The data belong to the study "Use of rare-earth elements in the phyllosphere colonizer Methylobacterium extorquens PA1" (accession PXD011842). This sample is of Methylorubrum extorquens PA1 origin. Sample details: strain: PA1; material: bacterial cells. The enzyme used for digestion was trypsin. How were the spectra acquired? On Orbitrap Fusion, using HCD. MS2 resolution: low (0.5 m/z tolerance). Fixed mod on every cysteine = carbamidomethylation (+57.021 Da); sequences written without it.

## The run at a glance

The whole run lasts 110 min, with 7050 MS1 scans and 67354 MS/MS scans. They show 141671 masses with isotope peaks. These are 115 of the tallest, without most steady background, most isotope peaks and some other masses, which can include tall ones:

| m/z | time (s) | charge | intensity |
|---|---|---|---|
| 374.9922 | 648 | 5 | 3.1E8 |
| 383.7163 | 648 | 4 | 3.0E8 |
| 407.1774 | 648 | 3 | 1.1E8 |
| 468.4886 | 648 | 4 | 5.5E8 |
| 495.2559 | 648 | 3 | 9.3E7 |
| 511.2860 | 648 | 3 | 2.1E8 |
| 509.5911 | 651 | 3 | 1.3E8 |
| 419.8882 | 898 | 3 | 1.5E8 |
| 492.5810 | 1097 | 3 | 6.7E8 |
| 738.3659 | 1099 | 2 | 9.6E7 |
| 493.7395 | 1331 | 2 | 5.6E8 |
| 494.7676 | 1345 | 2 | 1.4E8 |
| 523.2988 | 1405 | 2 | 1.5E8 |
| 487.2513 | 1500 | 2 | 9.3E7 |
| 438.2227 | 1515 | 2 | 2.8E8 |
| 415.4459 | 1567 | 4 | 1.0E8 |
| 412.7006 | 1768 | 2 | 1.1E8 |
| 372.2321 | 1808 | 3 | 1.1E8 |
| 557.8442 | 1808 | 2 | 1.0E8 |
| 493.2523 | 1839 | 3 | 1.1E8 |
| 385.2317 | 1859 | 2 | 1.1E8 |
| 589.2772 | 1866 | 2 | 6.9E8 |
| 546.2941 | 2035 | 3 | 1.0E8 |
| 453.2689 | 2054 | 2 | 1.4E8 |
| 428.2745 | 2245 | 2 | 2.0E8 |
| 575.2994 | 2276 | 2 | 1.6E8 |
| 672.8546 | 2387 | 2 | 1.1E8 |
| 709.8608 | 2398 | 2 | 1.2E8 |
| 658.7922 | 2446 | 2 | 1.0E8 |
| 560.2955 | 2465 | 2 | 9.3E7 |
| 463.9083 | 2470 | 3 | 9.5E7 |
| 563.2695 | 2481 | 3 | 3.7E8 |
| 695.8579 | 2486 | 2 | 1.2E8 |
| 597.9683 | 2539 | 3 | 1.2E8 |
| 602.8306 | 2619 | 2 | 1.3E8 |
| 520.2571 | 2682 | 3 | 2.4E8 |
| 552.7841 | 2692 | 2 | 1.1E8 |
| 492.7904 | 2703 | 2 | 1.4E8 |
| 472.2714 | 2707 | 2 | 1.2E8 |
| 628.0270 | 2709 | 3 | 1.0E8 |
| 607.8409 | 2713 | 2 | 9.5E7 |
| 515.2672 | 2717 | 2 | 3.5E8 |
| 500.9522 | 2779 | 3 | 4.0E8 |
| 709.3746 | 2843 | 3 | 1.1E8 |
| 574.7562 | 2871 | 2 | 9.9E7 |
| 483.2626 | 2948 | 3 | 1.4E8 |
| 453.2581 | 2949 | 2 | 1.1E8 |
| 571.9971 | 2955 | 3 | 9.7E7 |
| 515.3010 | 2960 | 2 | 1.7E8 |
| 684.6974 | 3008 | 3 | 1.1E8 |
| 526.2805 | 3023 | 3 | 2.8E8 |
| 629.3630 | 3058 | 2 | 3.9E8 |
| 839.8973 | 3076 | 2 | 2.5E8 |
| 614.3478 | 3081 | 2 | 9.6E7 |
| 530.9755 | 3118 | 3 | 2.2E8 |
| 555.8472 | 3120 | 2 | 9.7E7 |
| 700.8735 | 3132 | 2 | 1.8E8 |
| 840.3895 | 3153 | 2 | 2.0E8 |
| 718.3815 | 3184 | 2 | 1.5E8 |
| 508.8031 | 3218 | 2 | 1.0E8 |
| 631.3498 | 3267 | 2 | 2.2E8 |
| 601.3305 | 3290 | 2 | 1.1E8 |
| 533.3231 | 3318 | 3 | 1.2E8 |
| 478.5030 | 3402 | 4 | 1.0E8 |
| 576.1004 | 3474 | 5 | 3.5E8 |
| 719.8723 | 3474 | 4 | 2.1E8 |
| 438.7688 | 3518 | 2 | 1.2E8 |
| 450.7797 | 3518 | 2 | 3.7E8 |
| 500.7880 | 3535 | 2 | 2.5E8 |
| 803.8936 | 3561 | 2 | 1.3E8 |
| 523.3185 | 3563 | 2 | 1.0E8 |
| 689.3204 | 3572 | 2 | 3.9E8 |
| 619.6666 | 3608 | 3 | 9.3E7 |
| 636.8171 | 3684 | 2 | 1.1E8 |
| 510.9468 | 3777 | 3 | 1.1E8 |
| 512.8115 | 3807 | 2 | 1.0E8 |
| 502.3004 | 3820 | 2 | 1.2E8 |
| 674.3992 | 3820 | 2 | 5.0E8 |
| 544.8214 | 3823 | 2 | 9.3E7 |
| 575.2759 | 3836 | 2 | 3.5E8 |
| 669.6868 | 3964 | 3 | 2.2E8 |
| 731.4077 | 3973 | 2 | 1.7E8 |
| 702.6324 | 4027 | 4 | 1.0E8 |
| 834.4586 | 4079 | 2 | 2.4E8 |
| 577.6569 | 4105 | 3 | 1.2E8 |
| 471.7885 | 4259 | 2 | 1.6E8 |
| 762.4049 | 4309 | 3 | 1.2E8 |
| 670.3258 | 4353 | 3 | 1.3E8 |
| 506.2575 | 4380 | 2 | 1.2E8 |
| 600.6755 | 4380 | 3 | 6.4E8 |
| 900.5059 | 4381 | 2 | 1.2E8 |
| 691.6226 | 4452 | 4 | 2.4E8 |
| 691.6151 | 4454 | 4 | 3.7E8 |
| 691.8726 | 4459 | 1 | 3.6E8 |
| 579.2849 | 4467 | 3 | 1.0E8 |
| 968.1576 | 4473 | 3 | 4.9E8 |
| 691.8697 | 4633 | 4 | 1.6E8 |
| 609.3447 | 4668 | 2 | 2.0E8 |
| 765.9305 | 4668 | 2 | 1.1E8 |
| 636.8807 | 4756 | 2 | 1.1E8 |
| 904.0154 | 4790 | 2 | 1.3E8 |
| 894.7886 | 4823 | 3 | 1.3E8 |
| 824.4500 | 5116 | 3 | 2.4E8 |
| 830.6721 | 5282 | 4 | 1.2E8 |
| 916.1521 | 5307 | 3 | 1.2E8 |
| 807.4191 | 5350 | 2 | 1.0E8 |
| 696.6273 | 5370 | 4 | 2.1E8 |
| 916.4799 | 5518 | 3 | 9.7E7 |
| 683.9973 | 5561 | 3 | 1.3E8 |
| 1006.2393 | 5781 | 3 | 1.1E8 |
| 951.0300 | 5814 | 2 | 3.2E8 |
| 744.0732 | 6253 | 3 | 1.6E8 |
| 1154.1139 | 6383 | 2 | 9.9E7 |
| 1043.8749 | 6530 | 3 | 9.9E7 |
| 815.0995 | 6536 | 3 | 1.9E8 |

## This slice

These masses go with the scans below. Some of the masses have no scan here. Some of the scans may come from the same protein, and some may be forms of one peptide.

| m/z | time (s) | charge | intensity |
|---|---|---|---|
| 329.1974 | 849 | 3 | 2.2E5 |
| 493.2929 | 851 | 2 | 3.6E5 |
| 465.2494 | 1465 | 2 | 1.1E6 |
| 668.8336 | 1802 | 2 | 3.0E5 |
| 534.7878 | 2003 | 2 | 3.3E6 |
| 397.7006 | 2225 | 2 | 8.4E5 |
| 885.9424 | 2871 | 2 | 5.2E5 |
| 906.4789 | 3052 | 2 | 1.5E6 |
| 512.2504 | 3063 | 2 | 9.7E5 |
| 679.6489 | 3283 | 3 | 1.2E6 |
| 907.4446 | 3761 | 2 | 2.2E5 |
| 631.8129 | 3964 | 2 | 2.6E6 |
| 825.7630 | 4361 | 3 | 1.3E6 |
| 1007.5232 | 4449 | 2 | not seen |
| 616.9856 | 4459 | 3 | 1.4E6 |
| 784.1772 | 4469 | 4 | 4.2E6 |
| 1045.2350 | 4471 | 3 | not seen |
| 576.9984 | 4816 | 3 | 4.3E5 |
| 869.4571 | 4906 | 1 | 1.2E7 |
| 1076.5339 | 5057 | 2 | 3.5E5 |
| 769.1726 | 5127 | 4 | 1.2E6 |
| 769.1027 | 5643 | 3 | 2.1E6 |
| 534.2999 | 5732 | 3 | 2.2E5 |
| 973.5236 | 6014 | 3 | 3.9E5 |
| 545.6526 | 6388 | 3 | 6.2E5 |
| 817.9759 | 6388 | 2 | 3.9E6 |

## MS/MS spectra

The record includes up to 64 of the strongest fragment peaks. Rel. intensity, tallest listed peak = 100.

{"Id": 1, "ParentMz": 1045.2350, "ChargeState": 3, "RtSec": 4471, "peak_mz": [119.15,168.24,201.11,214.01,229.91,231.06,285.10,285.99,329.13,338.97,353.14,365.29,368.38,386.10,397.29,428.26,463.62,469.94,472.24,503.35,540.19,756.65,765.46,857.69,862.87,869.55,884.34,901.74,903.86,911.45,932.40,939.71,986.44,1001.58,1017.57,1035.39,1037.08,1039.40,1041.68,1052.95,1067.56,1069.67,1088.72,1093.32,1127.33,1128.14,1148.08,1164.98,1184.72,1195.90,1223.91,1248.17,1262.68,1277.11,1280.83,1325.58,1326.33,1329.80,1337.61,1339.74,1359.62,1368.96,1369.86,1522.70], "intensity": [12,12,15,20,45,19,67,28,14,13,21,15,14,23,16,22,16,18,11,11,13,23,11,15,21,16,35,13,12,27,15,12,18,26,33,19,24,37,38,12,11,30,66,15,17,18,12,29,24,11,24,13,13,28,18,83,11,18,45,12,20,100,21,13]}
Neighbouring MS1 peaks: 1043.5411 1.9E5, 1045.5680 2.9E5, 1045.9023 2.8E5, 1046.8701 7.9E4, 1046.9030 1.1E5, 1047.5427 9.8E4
Interpretation: VNAISPGEIDTSILSPGTDKLVEQIPQRR - fairly high
Protein: Short-chain dehydrogenase/reductase SDR (fixR, A0A2N9AK72, Methylorubrum extorquens)
Marked peaks: 214.01 is b2 | 285.10 is b3 | 862.87 is y15^2 | 1039.40 is precursor-18^3 | 1069.67 is y19^2 | 1127.33 is y20^2 | 1184.72 is b12 | 1248.17 is y22^2 | 1277.11 is y23^2 | 1280.83 is b25-18^2 or b13-17 | 1325.58 is y24^2 | 1368.96 is y25^2

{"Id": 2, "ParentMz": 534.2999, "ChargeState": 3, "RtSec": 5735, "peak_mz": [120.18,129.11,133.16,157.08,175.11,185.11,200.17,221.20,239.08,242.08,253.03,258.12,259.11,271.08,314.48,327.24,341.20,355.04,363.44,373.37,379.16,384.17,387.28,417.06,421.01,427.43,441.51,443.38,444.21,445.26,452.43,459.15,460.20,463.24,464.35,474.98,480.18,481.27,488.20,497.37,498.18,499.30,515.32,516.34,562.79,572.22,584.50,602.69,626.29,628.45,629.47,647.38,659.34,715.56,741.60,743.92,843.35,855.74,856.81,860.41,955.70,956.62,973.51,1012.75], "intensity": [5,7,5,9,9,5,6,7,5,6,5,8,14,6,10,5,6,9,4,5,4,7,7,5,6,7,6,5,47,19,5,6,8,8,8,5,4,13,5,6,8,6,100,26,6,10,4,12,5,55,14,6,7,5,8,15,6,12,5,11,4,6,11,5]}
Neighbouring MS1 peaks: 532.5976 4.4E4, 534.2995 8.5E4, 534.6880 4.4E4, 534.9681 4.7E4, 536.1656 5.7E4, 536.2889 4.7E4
Interpretation: SGNMSLGVNLLAGLVR - high
Protein: 4-hydroxy-tetrahydrodipicolinate reductase (dapB, A0A1S1P516, Methylorubrum extorquens)
Marked peaks: 157.08 is y1-18 | 175.11 is y1 | 242.08 is b3-17 | 259.11 is b3 | 387.28 is y3 | 444.21 is y4 | 445.26 is y4 13C | 459.15 is b5-18 | 460.20 is b5-17 | 515.32 is y5 | 516.34 is y5 13C | 562.79 is y11^2 | 572.22 is b6-18 | 628.45 is y6 | 629.47 is y6 13C | 647.38 is b7 | 741.60 is y7 | 843.35 is b9-17 | 860.41 is b9 | 973.51 is b10

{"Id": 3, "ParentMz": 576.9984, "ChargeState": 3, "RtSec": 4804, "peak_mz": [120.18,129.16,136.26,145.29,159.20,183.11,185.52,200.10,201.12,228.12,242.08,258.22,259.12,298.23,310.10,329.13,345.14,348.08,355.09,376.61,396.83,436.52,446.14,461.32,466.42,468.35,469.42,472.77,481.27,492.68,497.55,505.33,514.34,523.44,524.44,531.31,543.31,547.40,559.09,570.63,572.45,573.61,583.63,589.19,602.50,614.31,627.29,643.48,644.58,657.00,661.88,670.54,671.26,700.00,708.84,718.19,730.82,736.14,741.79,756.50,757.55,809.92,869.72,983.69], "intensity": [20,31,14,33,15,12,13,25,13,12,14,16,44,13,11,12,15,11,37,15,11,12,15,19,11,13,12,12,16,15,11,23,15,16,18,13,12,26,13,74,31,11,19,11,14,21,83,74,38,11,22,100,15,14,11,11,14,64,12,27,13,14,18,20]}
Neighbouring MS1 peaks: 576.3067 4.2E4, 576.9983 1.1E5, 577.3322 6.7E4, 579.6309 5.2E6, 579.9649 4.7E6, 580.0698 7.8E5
Compared with scan 2, the neutral mass is about 128.10 Da heavier. Shared peaks include that scan's b3. Moved by the same mass, divided by the ion's charge: scan 2's y4 to 572.45 (y5 here), y5 to 643.48 (y6 here), y6 to 756.50 (y7 here), y7 to 869.72 (y8 here), y11^2 to 627.29 (y12^2 here).
Interpretation: SGNMSLGVNLLAGLVRK - high
Protein: 4-hydroxy-tetrahydrodipicolinate reductase (dapB, A0A1S1P516, Methylorubrum extorquens)
Marked peaks: 129.16 is y1-18 | 145.29 is b2 | 242.08 is b3-17 | 258.22 is y4^2 | 259.12 is b3 | 492.68 is y9^2 | 570.63 is y11^2 | 572.45 is y5 | 573.61 is y5 13C | 627.29 is y12^2 | 643.48 is y6 | 644.58 is y6 13C | 670.54 is y13^2 | 736.14 is y14^2 | 756.50 is y7 | 757.55 is y7 13C | 869.72 is y8 | 983.69 is y9

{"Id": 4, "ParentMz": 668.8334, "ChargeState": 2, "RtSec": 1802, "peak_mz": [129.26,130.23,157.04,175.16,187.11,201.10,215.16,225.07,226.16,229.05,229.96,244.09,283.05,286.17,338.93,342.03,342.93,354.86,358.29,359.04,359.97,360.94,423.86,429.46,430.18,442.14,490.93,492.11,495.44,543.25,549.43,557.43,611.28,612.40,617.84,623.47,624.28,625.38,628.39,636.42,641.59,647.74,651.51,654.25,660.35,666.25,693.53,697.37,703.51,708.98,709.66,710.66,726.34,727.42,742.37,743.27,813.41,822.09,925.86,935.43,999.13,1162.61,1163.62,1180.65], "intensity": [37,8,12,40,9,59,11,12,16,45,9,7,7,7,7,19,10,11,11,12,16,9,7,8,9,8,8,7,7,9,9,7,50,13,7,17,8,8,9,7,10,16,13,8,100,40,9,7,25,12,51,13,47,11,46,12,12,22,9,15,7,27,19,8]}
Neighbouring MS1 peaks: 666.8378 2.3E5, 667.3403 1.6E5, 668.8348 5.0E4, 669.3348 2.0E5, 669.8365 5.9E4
Interpretation: RQGLVGDSFSDR - high
Protein: Amidophosphoribosyltransferase (purF, A0A1S1P706, Methylorubrum extorquens)
Marked peaks: 129.26 is a1 | 157.04 is y1-18 | 175.16 is y1 | 611.28 is y5 | 612.40 is y5 13C | 726.34 is y6 | 727.42 is y6 13C | 813.41 is b8 | 1162.61 is b11 | 1163.62 is b11 13C | 1180.65 is y11

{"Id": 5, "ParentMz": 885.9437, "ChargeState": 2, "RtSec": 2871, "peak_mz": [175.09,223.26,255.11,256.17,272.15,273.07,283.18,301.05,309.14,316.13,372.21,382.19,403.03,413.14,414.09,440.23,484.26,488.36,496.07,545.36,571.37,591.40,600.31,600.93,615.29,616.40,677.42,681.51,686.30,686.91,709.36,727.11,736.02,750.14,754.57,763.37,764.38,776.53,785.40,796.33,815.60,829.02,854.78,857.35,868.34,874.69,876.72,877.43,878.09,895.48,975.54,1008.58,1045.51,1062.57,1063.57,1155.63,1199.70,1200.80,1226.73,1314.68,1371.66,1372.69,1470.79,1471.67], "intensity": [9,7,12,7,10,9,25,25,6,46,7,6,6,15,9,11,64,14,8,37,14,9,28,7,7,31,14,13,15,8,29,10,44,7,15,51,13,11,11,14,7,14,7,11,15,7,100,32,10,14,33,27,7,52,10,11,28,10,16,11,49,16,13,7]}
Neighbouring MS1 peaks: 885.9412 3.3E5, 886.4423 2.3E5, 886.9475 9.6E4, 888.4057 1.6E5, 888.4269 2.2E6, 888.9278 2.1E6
Interpretation: GGSVVGDHSVIFAGPSER - high
Protein: 4-hydroxy-tetrahydrodipicolinate reductase (dapB, A0A1S1P516, Methylorubrum extorquens)
Marked peaks: 175.09 is y1 | 283.18 is b4-18 | 301.05 is b4 | 372.21 is a5 | 382.19 is b5-18 | 440.23 is b6-17 | 488.36 is y4 | 545.36 is y5 | 591.40 is y11-18^2 | 600.31 is y11^2 | 616.40 is y6 | 677.42 is y13-18^2 | 686.30 is y13^2 | 709.36 is b8 | 727.11 is y14-18^2 | 736.02 is y14^2 | 763.37 is y7 | 764.38 is y7 13C | 776.53 is y15-18^2 | 785.40 is y15^2 | 796.33 is b9 | 829.02 is y16^2 | 876.72 is precursor-18^2 | 895.48 is b10 | 975.54 is y9 | 1008.58 is b11 | 1045.51 is y10-17 | 1062.57 is y10 | 1063.57 is y10 13C | 1155.63 is b12 | 1199.70 is y11 | 1200.80 is y11 13C | 1226.73 is b13 | 1314.68 is y12 | 1371.66 is y13 | 1372.69 is y13 13C | 1470.79 is y14 | 1471.67 is y14 13C

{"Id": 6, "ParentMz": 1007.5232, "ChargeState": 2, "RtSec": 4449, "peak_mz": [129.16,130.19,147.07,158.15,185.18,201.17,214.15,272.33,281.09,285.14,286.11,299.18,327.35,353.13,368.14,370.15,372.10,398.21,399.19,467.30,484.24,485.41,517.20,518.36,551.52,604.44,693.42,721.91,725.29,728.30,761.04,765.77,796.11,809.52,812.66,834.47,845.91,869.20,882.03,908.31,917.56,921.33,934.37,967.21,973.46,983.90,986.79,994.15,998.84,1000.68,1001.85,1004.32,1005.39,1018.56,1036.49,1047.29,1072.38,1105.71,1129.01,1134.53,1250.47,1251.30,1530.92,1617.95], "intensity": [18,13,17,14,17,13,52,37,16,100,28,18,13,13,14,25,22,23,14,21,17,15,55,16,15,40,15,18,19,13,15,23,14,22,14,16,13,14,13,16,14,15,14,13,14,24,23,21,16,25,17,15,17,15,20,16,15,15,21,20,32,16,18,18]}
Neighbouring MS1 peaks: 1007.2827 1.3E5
Interpretation: VNAISPGEIDTSILSPGTDK - fairly high
Protein: Short-chain dehydrogenase/reductase SDR (fixR, A0A2N9AK72, Methylorubrum extorquens)
Marked peaks: 129.16 is y1-18 | 147.07 is y1 | 214.15 is b2 | 285.14 is b3 | 370.15 is a4 | 398.21 is b4 | 467.30 is b5-18 | 517.20 is y5 | 518.36 is y5 13C | 604.44 is y6 | 917.56 is y9 | 1018.56 is y10

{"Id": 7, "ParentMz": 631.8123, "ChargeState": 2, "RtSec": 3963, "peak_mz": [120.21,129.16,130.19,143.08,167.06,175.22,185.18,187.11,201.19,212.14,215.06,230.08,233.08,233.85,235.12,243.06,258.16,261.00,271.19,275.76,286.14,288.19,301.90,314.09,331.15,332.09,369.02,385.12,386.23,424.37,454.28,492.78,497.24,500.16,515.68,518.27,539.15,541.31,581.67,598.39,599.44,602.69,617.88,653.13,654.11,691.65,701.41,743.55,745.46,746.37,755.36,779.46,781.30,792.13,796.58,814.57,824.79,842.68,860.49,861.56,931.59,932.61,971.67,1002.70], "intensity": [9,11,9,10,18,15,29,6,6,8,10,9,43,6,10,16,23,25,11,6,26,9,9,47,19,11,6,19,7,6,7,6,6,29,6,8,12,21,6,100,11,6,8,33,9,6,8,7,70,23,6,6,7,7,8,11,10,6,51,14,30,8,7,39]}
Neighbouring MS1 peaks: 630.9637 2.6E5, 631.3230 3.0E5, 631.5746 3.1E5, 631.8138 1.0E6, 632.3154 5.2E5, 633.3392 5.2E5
Interpretation: EMAADFGPLGVR - high
Protein: Short-chain dehydrogenase/reductase SDR (fixR, A0A2N9AK72, Methylorubrum extorquens)
Marked peaks: 120.21 is imm(F) | 175.22 is y1 | 233.08 is a2 | 243.06 is b2-18 | 261.00 is b2 | 314.09 is b3-18 | 331.15 is y3 | 385.12 is b4-18 | 386.23 is b4-18 13C | 500.16 is b5-18 | 518.27 is b5 | 541.31 is y5 | 598.39 is y6 | 599.44 is y6 13C | 745.46 is y7 | 746.37 is y7 13C | 860.49 is y8 | 861.56 is y8 13C | 931.59 is y9 | 932.61 is y9 13C | 1002.70 is y10

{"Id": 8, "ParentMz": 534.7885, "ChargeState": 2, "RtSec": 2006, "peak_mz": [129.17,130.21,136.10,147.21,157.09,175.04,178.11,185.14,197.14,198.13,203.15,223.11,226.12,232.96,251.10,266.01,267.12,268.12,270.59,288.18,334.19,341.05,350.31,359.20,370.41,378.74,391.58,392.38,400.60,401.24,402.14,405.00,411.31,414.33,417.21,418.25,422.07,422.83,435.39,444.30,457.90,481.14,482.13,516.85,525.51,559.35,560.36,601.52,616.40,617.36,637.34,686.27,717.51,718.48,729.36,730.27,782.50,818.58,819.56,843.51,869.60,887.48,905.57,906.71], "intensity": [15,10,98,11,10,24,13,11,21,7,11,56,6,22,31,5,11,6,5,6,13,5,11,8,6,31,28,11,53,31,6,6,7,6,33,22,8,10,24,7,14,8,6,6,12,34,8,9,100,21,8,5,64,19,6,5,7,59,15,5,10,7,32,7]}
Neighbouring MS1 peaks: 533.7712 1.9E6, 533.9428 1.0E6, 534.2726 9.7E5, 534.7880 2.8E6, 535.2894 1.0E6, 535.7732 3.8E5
Interpretation: YSTTGGTILR - high
Protein: Amidophosphoribosyltransferase (purF, A0A1S1P706, Methylorubrum extorquens)
Marked peaks: 157.09 is y1-18 | 175.04 is y1 | 223.11 is a2 | 232.96 is b2-18 | 251.10 is b2 | 288.18 is y2 | 334.19 is b3-18 | 359.20 is y7^2 | 401.24 is y3 | 402.14 is y3 13C | 559.35 is y5 | 560.36 is y5 13C | 616.40 is y6 | 617.36 is y6 13C | 717.51 is y7 | 718.48 is y7 13C | 818.58 is y8 | 819.56 is y8 13C | 887.48 is y9-18 | 905.57 is y9 | 906.71 is y9 13C

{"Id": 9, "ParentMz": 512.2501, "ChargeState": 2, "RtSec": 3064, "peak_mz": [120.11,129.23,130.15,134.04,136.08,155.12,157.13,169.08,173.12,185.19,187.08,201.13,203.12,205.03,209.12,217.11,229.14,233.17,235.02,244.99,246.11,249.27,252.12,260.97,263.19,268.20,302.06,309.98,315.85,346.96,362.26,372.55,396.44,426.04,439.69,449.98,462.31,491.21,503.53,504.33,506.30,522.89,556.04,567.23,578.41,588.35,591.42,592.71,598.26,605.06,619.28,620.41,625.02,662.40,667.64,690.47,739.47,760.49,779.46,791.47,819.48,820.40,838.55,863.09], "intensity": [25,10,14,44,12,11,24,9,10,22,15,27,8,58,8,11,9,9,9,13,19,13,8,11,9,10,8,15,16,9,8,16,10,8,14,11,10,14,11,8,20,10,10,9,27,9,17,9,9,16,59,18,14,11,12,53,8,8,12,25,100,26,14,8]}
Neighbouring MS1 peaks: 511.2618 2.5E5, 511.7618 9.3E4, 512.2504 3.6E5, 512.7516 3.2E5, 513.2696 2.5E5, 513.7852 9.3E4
Interpretation: RFAMLAEAD - high
Protein: Amidophosphoribosyltransferase (purF, A0A1S1P706, Methylorubrum extorquens)
Marked peaks: 120.11 is imm(F) | 129.23 is a1 | 134.04 is y1 | 187.08 is y2-18 | 205.03 is y2 | 503.53 is precursor-18^2 | 506.30 is b4 | 619.28 is b5 | 620.41 is b5 13C | 690.47 is b6 | 819.48 is b7 | 820.40 is b7 13C

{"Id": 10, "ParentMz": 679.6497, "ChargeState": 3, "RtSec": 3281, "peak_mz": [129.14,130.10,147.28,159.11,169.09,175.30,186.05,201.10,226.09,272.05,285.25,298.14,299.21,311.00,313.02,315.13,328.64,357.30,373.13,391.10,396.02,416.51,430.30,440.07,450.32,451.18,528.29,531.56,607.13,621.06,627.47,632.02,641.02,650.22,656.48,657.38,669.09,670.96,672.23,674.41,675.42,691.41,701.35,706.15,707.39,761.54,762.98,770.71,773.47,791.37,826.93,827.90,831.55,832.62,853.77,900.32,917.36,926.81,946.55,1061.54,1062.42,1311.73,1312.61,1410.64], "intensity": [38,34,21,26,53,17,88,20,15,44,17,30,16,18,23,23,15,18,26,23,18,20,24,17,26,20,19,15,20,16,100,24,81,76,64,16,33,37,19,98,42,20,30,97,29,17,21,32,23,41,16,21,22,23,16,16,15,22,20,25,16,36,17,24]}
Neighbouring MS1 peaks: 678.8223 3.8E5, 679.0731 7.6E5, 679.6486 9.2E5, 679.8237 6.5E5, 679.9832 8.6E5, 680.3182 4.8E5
Interpretation: GQEAAGIVSYDDGVFHSER - high
Protein: Amidophosphoribosyltransferase (purF, A0A1S1P706, Methylorubrum extorquens)
Marked peaks: 169.09 is b2-17 | 175.30 is y1 | 186.05 is b2 | 298.14 is b3-17 | 315.13 is b3 | 391.10 is y3 | 416.51 is y7^2 | 528.29 is y4 | 531.56 is y9^2 | 627.47 is b7 | 656.48 is y11^2 | 706.15 is y12^2 | 831.55 is y7 | 926.81 is y17^2 | 946.55 is y8 | 1061.54 is y9 | 1062.42 is y9 13C | 1311.73 is y11 | 1312.61 is y11 13C | 1410.64 is y12

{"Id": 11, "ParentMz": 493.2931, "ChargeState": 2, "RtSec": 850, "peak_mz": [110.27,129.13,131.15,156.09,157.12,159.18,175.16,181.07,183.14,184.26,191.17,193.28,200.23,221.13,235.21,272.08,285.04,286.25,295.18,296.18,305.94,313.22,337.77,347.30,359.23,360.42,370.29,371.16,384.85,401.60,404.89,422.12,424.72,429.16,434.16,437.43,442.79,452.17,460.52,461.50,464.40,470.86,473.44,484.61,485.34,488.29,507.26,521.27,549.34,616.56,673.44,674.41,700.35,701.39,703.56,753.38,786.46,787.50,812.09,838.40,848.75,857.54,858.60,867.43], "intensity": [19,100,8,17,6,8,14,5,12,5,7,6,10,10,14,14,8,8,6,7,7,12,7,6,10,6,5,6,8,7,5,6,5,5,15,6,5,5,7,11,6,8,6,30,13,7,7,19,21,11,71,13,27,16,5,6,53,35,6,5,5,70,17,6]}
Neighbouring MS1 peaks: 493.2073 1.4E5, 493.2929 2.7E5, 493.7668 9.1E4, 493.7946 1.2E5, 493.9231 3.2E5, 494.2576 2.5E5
Interpretation: KAIGQELAR - high
Protein: Amidophosphoribosyltransferase (purF, A0A1S1P706, Methylorubrum extorquens)
Marked peaks: 175.16 is y1 | 183.14 is b2-17 | 200.23 is b2 | 295.18 is b3-18 | 296.18 is b3-17 | 313.22 is b3 | 359.23 is y3 | 370.29 is b4 | 484.61 is precursor-18^2 | 488.29 is y4 | 673.44 is y6 | 674.41 is y6 13C | 786.46 is y7 | 787.50 is y7 13C | 857.54 is y8 | 858.60 is y8 13C

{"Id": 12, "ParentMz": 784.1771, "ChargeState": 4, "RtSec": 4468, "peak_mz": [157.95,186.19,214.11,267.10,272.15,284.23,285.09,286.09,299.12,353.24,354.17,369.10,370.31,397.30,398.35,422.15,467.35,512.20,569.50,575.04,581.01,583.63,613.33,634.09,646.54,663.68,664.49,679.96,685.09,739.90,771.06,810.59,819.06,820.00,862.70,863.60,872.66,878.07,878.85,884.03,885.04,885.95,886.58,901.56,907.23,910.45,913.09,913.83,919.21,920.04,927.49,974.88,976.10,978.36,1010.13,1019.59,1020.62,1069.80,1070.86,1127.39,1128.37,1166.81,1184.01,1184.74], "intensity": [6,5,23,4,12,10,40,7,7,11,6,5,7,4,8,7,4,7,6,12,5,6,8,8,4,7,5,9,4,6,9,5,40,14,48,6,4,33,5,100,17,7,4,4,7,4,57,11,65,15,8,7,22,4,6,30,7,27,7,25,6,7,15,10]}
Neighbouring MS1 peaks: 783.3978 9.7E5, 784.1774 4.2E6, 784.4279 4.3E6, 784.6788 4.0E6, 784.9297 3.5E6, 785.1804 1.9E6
Same neutral mass as scan 1, at another charge and at about the same time. The peaks in common include scan 1's b2, b3, b12, y15^2, y19^2 and y20^2.
Interpretation: VNAISPGEIDTSILSPGTDKLVEQIPQRR - high
Protein: Short-chain dehydrogenase/reductase SDR (fixR, A0A2N9AK72, Methylorubrum extorquens)
Marked peaks: 186.19 is a2 | 214.11 is b2 | 267.10 is b3-18 | 285.09 is b3 | 398.35 is b4 | 467.35 is b5-18 | 613.33 is y16^3 | 634.09 is y10^2 | 679.96 is y18^3 | 819.06 is y14^2 | 862.70 is y15^2 | 884.03 is y24^3 | 913.09 is y25^3 | 919.21 is y16^2 | 1069.80 is y19^2 | 1127.39 is y20^2 | 1184.01 is y21^2 | 1184.74 is b12

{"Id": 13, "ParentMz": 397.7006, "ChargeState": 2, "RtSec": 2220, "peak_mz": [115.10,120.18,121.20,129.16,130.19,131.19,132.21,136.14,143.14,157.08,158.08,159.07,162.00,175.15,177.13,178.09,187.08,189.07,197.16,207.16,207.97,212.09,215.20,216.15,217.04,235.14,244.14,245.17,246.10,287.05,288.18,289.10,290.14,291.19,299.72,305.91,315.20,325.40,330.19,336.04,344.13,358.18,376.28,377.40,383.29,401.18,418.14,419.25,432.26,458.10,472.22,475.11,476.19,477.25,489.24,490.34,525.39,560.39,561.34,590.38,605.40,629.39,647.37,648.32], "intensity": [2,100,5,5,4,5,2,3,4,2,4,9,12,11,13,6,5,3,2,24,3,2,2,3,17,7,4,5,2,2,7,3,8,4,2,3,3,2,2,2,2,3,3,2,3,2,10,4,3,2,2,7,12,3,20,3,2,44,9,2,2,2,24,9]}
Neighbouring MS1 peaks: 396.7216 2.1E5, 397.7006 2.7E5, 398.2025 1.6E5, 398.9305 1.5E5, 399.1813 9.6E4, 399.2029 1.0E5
Interpretation: FSAAGWR - high
Protein: Short-chain dehydrogenase/reductase SDR (fixR, A0A2N9AK72, Methylorubrum extorquens)
Marked peaks: 158.08 is y1-17 | 159.07 is imm(W) | 175.15 is y1 | 207.16 is a2 | 217.04 is b2-18 | 235.14 is b2 | 288.18 is b3-18 | 418.14 is y3 | 472.22 is y4-17 | 489.24 is y4 | 490.34 is y4 13C | 560.39 is y5 | 561.34 is y5 13C | 629.39 is y6-18 | 647.37 is y6 | 648.32 is y6 13C

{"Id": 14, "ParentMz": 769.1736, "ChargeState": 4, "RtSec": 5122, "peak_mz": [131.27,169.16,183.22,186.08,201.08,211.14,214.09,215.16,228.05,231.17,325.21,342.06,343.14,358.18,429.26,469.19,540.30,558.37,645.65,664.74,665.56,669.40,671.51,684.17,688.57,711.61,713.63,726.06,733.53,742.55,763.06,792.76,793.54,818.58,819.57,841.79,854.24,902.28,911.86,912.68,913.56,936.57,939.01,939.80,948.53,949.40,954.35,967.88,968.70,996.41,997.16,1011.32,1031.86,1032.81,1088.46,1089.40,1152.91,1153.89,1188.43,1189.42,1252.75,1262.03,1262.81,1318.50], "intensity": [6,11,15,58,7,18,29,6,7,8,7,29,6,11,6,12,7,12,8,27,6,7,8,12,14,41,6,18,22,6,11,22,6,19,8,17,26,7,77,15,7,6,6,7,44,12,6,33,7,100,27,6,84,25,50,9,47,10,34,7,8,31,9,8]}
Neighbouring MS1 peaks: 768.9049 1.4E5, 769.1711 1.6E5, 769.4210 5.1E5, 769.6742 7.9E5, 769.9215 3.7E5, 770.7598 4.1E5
Interpretation: NVQPLFAELAGGGLAVAHNGNLTNALSIRR - high
Protein: Amidophosphoribosyltransferase (purF, A0A1S1P706, Methylorubrum extorquens)
Marked peaks: 186.08 is a2 | 214.09 is b2 | 325.21 is b3-17 | 342.06 is b3 | 358.18 is y6^2 | 645.65 is y19^3 | 664.74 is y20^3 or y12^2 | 726.06 is y22^3 | 733.53 is y13^2 | 792.76 is y24^3 | 818.58 is y15^2 | 841.79 is y25^3 | 854.24 is y16^2 | 911.86 is y27^3 | 939.01 is y18^2 | 954.35 is y28^3 | 967.88 is y19^2 | 996.41 is y20^2 | 1031.86 is y21^2 | 1088.46 is y22^2 | 1152.91 is y23^2 | 1188.43 is y24^2 | 1252.75 is y25-18^2 | 1262.03 is y25^2 | 1318.50 is y26^2

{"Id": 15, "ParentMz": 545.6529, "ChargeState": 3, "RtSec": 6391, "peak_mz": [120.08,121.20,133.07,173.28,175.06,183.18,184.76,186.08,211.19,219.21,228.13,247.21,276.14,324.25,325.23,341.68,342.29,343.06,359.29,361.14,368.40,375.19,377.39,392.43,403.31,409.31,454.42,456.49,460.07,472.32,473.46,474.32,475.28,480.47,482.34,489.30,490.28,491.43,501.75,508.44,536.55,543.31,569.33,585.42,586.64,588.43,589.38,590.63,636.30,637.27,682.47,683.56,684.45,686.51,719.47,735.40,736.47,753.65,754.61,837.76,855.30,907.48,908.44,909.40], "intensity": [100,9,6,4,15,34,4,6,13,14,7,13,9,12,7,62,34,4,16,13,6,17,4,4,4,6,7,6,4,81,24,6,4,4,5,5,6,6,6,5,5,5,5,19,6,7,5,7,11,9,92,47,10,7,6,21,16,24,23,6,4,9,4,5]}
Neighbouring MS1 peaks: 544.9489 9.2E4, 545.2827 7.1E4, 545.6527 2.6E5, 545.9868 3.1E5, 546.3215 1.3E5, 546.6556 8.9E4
Interpretation: VFQVNFFAPILLAR - high
Protein: Short-chain dehydrogenase/reductase SDR (fixR, A0A2N9AK72, Methylorubrum extorquens)
Marked peaks: 120.08 is imm(F) | 175.06 is y1 | 219.21 is a2 | 228.13 is y2-18 | 247.21 is b2 | 341.68 is y6^2 | 359.29 is y3 | 375.19 is b3 | 377.39 is y7^2 | 472.32 is y4 | 473.46 is y4 13C | 585.42 is y5 | 588.43 is b5 | 682.47 is y6 | 683.56 is y6 13C | 735.40 is b6 | 753.65 is y7

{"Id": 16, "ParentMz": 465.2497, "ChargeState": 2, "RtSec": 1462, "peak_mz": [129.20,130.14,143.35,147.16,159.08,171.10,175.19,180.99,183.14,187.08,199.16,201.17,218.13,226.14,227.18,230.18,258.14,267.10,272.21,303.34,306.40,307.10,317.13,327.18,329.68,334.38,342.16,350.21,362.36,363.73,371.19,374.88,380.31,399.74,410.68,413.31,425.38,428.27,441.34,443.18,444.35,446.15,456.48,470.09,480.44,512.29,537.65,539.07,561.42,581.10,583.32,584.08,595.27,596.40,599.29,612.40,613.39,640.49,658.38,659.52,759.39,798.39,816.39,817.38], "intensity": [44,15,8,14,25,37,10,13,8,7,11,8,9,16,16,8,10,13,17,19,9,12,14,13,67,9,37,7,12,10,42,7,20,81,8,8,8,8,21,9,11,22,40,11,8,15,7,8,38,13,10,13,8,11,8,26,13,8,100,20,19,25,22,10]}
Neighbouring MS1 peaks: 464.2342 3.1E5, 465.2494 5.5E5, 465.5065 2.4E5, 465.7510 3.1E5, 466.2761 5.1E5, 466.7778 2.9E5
Interpretation: LGTPDEVAK - high
Protein: Short-chain dehydrogenase/reductase SDR (fixR, A0A2N9AK72, Methylorubrum extorquens)
Marked peaks: 129.20 is y1-18 | 147.16 is y1 | 171.10 is b2 | 201.17 is y2-17 | 218.13 is y2 | 272.21 is b3 | 317.13 is y3 | 329.68 is y6^2 | 380.31 is y7^2 | 428.27 is y4-18 | 446.15 is y4 | 456.48 is precursor-18^2 | 561.42 is y5 | 595.27 is b6-18 | 658.38 is y6 | 659.52 is y6 13C | 759.39 is y7 | 798.39 is y8-18 | 816.39 is y8 | 817.38 is y8 13C

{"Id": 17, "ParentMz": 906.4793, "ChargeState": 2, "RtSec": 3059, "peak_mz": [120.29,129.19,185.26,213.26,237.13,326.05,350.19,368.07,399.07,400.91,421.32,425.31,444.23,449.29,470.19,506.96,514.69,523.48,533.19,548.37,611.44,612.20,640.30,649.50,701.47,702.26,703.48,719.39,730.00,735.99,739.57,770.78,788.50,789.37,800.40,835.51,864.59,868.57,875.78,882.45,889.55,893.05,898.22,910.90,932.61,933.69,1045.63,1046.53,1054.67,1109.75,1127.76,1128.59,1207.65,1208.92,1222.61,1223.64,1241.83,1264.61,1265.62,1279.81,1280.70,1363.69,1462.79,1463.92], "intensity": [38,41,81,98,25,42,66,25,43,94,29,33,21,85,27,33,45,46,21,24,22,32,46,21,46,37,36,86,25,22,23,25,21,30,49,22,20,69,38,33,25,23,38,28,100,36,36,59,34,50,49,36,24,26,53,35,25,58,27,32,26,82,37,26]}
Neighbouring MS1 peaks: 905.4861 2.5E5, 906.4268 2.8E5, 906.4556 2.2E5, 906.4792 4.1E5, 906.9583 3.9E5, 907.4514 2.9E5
Interpretation: IVHVVGTTGLSEDDLTR - high
Protein: 4-hydroxy-tetrahydrodipicolinate reductase (dapB, A0A1S1P516, Methylorubrum extorquens)
Marked peaks: 185.26 is a2 | 213.26 is b2 | 350.19 is b3 | 421.32 is a4 | 449.29 is b4 | 548.37 is b5 | 800.40 is y15^2 | 835.51 is y7 | 864.59 is b9 | 1207.65 is y11 | 1264.61 is y12 | 1265.62 is y12 13C | 1363.69 is y13 | 1462.79 is y14 | 1463.92 is y14 13C

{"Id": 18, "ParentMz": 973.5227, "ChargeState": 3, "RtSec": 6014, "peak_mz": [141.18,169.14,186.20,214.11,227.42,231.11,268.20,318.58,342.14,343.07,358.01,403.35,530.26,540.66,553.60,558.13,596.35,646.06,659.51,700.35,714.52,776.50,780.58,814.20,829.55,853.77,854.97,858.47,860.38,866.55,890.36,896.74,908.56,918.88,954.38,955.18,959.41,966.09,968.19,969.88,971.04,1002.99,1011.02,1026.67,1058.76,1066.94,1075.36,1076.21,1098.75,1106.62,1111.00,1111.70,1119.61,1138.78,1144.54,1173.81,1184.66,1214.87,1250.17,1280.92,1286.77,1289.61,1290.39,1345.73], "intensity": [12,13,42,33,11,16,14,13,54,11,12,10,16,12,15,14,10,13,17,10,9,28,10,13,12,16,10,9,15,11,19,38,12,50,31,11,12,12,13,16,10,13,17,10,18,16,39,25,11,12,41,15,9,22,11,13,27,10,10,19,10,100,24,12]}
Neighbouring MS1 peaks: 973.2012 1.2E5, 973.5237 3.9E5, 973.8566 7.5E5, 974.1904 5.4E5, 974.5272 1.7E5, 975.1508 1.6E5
Relative to scan 14, this peptide measures about 155.12 Da lighter. The peaks in common include that scan's b2 and b3. Shifted by that mass, divided by the ion's charge: scan 14's y16^2 to 776.50 (y15^2 here), y19^2 to 890.36 (y18^2 here), y20^2 to 918.88 (y19^2 here), y21^2 to 954.38 (y20^2 here), y22^2 to 1011.02 (y21^2 here).
Interpretation: NVQPLFAELAGGGLAVAHN[Deamidated]GNLTNALSIR - medium
Protein: Amidophosphoribosyltransferase (purF, A0A1S1P706, Methylorubrum extorquens), if the peptide is right
Marked peaks: 186.20 is a2 | 214.11 is b2 | 342.14 is b3 | 776.50 is y15^2 | 890.36 is y18^2 | 918.88 is y19^2 | 954.38 is y20^2 | 959.41 is b20^2 | 1011.02 is y21^2 | 1058.76 is y10 | 1075.36 is y22^2 | 1111.00 is y23^2 | 1173.81 is y11 | 1289.61 is y26^2

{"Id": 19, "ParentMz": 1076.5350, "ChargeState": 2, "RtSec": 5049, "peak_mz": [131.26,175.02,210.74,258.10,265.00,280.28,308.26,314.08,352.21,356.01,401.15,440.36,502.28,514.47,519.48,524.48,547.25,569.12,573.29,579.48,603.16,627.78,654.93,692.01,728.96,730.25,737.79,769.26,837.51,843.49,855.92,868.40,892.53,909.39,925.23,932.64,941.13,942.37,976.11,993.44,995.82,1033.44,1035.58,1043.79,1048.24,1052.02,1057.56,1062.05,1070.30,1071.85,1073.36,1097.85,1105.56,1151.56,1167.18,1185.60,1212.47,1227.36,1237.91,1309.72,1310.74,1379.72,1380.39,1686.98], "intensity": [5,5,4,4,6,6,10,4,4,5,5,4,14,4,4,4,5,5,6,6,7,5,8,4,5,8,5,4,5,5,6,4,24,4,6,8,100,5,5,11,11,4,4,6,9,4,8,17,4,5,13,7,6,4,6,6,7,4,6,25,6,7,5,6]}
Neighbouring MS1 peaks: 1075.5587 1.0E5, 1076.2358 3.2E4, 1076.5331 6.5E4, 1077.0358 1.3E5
Interpretation: IASPPITYPDFYGIDTPER - high
Protein: Amidophosphoribosyltransferase (purF, A0A1S1P706, Methylorubrum extorquens)
Marked peaks: 175.02 is y1 | 401.15 is y3 | 502.28 is y4 | 579.48 is b6 | 843.49 is b8 | 892.53 is y15^2 | 941.13 is y16^2 | 1309.72 is y11 | 1310.74 is y11 13C | 1686.98 is y14

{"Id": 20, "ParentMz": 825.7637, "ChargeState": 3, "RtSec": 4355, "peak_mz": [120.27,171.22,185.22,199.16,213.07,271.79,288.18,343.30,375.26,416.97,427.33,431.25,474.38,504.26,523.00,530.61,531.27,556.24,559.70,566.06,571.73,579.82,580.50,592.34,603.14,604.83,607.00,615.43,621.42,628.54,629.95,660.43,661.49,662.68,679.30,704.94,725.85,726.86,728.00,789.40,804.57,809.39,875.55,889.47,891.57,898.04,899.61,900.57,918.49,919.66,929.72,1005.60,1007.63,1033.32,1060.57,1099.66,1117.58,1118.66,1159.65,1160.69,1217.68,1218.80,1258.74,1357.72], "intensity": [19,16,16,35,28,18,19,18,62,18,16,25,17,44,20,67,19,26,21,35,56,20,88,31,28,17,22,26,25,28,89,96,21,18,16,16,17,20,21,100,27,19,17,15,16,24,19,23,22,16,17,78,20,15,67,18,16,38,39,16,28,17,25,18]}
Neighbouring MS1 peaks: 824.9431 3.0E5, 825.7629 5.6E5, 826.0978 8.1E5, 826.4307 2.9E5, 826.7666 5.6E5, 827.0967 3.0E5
Interpretation: FIRDVENGEVVVISEEGVESIR - high
Protein: Amidophosphoribosyltransferase (purF, A0A1S1P706, Methylorubrum extorquens)
Marked peaks: 288.18 is y2 | 375.26 is y3 | 504.26 is y4 | 580.50 is b10^2 | 629.95 is b11^2 | 660.43 is y6 | 661.49 is y6 13C | 679.30 is b12^2 | 789.40 is y7 | 899.61 is b16-18^2 | 918.49 is y8 | 919.66 is y8 13C | 1005.60 is y9 | 1060.57 is b9 | 1118.66 is y10 | 1159.65 is b10 | 1160.69 is b10 13C | 1217.68 is y11 | 1218.80 is y11 13C | 1258.74 is b11 | 1357.72 is b12

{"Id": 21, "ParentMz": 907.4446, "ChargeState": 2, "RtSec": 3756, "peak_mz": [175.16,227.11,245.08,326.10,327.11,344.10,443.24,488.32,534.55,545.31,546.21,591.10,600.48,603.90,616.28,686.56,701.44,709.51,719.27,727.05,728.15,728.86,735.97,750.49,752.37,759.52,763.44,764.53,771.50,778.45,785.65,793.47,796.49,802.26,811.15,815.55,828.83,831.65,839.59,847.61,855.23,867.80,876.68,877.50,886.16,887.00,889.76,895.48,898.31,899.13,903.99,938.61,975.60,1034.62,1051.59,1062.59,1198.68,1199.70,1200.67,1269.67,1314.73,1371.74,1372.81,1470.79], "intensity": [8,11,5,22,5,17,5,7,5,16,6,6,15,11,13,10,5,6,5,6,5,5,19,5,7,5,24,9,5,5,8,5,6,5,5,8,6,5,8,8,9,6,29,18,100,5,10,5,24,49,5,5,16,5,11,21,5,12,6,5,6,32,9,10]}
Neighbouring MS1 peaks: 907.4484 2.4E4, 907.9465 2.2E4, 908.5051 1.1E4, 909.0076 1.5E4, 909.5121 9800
Against scan 5, the neutral mass is about 43.00 Da heavier. The peaks in common include scan 5's y11, y11^2, y12, y13, y13^2, y14, y14^2 and y15^2. Shifted by that mass: that scan's b4 to 344.10, b8 to 752.37, b10 to 938.61, b11 to 1051.59, b12 to 1198.68.
Interpretation: [Carbamyl]-GGSVVGDHSVIFAGPSER - medium
Protein: 4-hydroxy-tetrahydrodipicolinate reductase (dapB, A0A1S1P516, Methylorubrum extorquens), if the peptide is right
Marked peaks: 175.16 is y1 | 227.11 is b3-18 | 245.08 is b3 | 326.10 is b4-18 | 344.10 is b4 | 443.24 is b5 | 488.32 is y4 | 545.31 is y5 | 546.21 is y5 13C | 600.48 is y11^2 | 616.28 is y6 | 686.56 is y13^2 | 735.97 is y14^2 | 752.37 is b8 | 763.44 is y7 | 764.53 is y7 13C | 785.65 is y15^2 | 876.68 is y8 | 877.50 is y8 13C | 898.31 is precursor-18^2 | 938.61 is b10 | 975.60 is y9 | 1051.59 is b11 | 1062.59 is y10 | 1198.68 is b12 | 1199.70 is y11 | 1200.67 is y11 13C | 1269.67 is b13 | 1314.73 is y12 | 1371.74 is y13 | 1372.81 is y13 13C | 1470.79 is y14

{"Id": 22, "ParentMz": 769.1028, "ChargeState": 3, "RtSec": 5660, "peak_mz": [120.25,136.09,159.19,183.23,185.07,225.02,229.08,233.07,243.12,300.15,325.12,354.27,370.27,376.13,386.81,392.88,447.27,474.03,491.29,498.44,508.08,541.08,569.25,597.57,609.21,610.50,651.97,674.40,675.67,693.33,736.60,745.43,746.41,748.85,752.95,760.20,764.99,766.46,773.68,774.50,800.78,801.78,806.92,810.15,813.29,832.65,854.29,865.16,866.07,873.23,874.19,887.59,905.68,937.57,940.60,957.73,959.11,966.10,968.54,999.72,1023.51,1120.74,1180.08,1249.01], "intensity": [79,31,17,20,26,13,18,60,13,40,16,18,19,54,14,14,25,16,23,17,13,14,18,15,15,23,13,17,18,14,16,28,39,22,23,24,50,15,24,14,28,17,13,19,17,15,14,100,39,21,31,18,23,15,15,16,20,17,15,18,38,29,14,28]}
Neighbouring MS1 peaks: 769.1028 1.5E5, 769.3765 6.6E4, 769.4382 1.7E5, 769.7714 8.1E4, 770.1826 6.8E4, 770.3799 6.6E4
Interpretation: FIDALQQIQGAYAIVALTNKK - high
Protein: Amidophosphoribosyltransferase (purF, A0A1S1P706, Methylorubrum extorquens)
Marked peaks: 120.25 is imm(F) | 136.09 is imm(Y) | 233.07 is a2 | 243.12 is b2-18 | 376.13 is b3 | 447.27 is b4 | 674.40 is y6 | 745.43 is y14^2 | 773.68 is y7 | 774.50 is y7 13C | 940.60 is y9-17 | 957.73 is y9 | 959.11 is b18^2 | 1023.51 is y19^2 | 1120.74 is y10

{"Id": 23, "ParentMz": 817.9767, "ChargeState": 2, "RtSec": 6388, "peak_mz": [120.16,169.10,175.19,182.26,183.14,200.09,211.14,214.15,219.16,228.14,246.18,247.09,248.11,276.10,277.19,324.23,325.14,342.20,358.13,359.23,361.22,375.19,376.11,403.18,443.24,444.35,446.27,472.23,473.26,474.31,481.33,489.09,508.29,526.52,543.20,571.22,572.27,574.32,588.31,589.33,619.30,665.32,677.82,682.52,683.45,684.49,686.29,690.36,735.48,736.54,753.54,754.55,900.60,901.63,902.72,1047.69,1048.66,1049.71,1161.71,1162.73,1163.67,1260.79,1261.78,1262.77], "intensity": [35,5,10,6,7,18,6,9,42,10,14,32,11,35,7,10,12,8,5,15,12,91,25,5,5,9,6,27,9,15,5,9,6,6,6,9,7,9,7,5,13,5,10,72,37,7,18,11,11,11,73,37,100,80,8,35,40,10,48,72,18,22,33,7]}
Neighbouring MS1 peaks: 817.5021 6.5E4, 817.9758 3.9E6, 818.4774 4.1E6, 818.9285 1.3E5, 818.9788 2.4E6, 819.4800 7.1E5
The same neutral mass as scan 15, at another charge and at about the same time. Recurring here: scan 15's b3, b5, b6, y1, y3, y4, y6 and y7.
Interpretation: VFQVNFFAPILLAR - high
Protein: Short-chain dehydrogenase/reductase SDR (fixR, A0A2N9AK72, Methylorubrum extorquens)
Marked peaks: 120.16 is imm(F) | 175.19 is y1 | 219.16 is a2 | 228.14 is y2-18 | 246.18 is y2 | 247.09 is b2 | 342.20 is y3-17 | 358.13 is b3-17 | 359.23 is y3 | 375.19 is b3 | 376.11 is b3 13C | 446.27 is a4 | 472.23 is y4 | 473.26 is y4 13C | 474.31 is b4 | 571.22 is b5-17 | 588.31 is b5 | 682.52 is y6 | 683.45 is y6 13C | 735.48 is b6 | 736.54 is y7-17 | 753.54 is y7 | 754.55 is y7 13C | 900.60 is y8 | 1047.69 is y9 | 1161.71 is y10 | 1163.67 is b10 | 1260.79 is y11

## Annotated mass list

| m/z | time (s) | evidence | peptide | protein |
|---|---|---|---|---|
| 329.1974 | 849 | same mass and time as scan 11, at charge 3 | KAIGQELAR | purF |
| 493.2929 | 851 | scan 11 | KAIGQELAR | purF |
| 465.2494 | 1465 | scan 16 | LGTPDEVAK | fixR |
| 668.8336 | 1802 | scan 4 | RQGLVGDSFSDR | purF |
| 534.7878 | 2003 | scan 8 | YSTTGGTILR | purF |
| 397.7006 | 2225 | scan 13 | FSAAGWR | fixR |
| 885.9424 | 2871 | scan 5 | GGSVVGDHSVIFAGPSER | dapB |
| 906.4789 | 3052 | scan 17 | IVHVVGTTGLSEDDLTR | dapB |
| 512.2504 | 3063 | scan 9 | RFAMLAEAD | purF |
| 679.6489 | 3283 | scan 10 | GQEAAGIVSYDDGVFHSER | purF |
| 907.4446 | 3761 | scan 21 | [Carbamyl]-GGSVVGDHSVIFAGPSER (uncertain) | dapB, if the peptide is right |
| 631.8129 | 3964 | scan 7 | EMAADFGPLGVR | fixR |
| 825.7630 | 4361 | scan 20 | FIRDVENGEVVVISEEGVESIR | purF |
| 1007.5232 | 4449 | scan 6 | VNAISPGEIDTSILSPGTDK | fixR |
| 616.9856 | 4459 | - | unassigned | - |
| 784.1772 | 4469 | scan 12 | VNAISPGEIDTSILSPGTDKLVEQIPQRR | fixR |
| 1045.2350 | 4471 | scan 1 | VNAISPGEIDTSILSPGTDKLVEQIPQRR | fixR |
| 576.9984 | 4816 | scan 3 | SGNMSLGVNLLAGLVRK | dapB |
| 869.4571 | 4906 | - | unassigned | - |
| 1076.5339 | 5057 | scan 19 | IASPPITYPDFYGIDTPER | purF |
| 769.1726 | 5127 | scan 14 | NVQPLFAELAGGGLAVAHNGNLTNALSIRR | purF |
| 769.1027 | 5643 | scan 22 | FIDALQQIQGAYAIVALTNKK | purF |
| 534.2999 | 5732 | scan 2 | SGNMSLGVNLLAGLVR | dapB |
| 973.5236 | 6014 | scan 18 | NVQPLFAELAGGGLAVAHN[Deamidated]GNLTNALSIR (uncertain) | purF, if the peptide is right |
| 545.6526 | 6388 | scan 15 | VFQVNFFAPILLAR | fixR |
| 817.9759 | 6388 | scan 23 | VFQVNFFAPILLAR | fixR |

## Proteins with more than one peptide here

- Scans 1, 6, 7, 12, 13, 15, 16 and 23: 6 peptides of Short-chain dehydrogenase/reductase SDR (fixR, A0A2N9AK72, Methylorubrum extorquens). These scans cover residues 28-34, 117-130 and 175-224 of its 250 residues.
- Scans 2, 3, 5 and 17: 4 peptides of 4-hydroxy-tetrahydrodipicolinate reductase (dapB, A0A1S1P516, Methylorubrum extorquens). These scans cover residues 92-108, 121-137 and 208-225 of its 267 residues. Scan 21 may belong here too.
- Scans 4, 8, 9, 10, 11, 14, 19, 20 and 22: 9 peptides of Amidophosphoribosyltransferase (purF, A0A1S1P706, Methylorubrum extorquens). These scans cover residues 50-80, 97-136, 170-190, 228-249, 283-291, 396-414 and 483-491 of its 491 residues. Scan 18 may belong here too.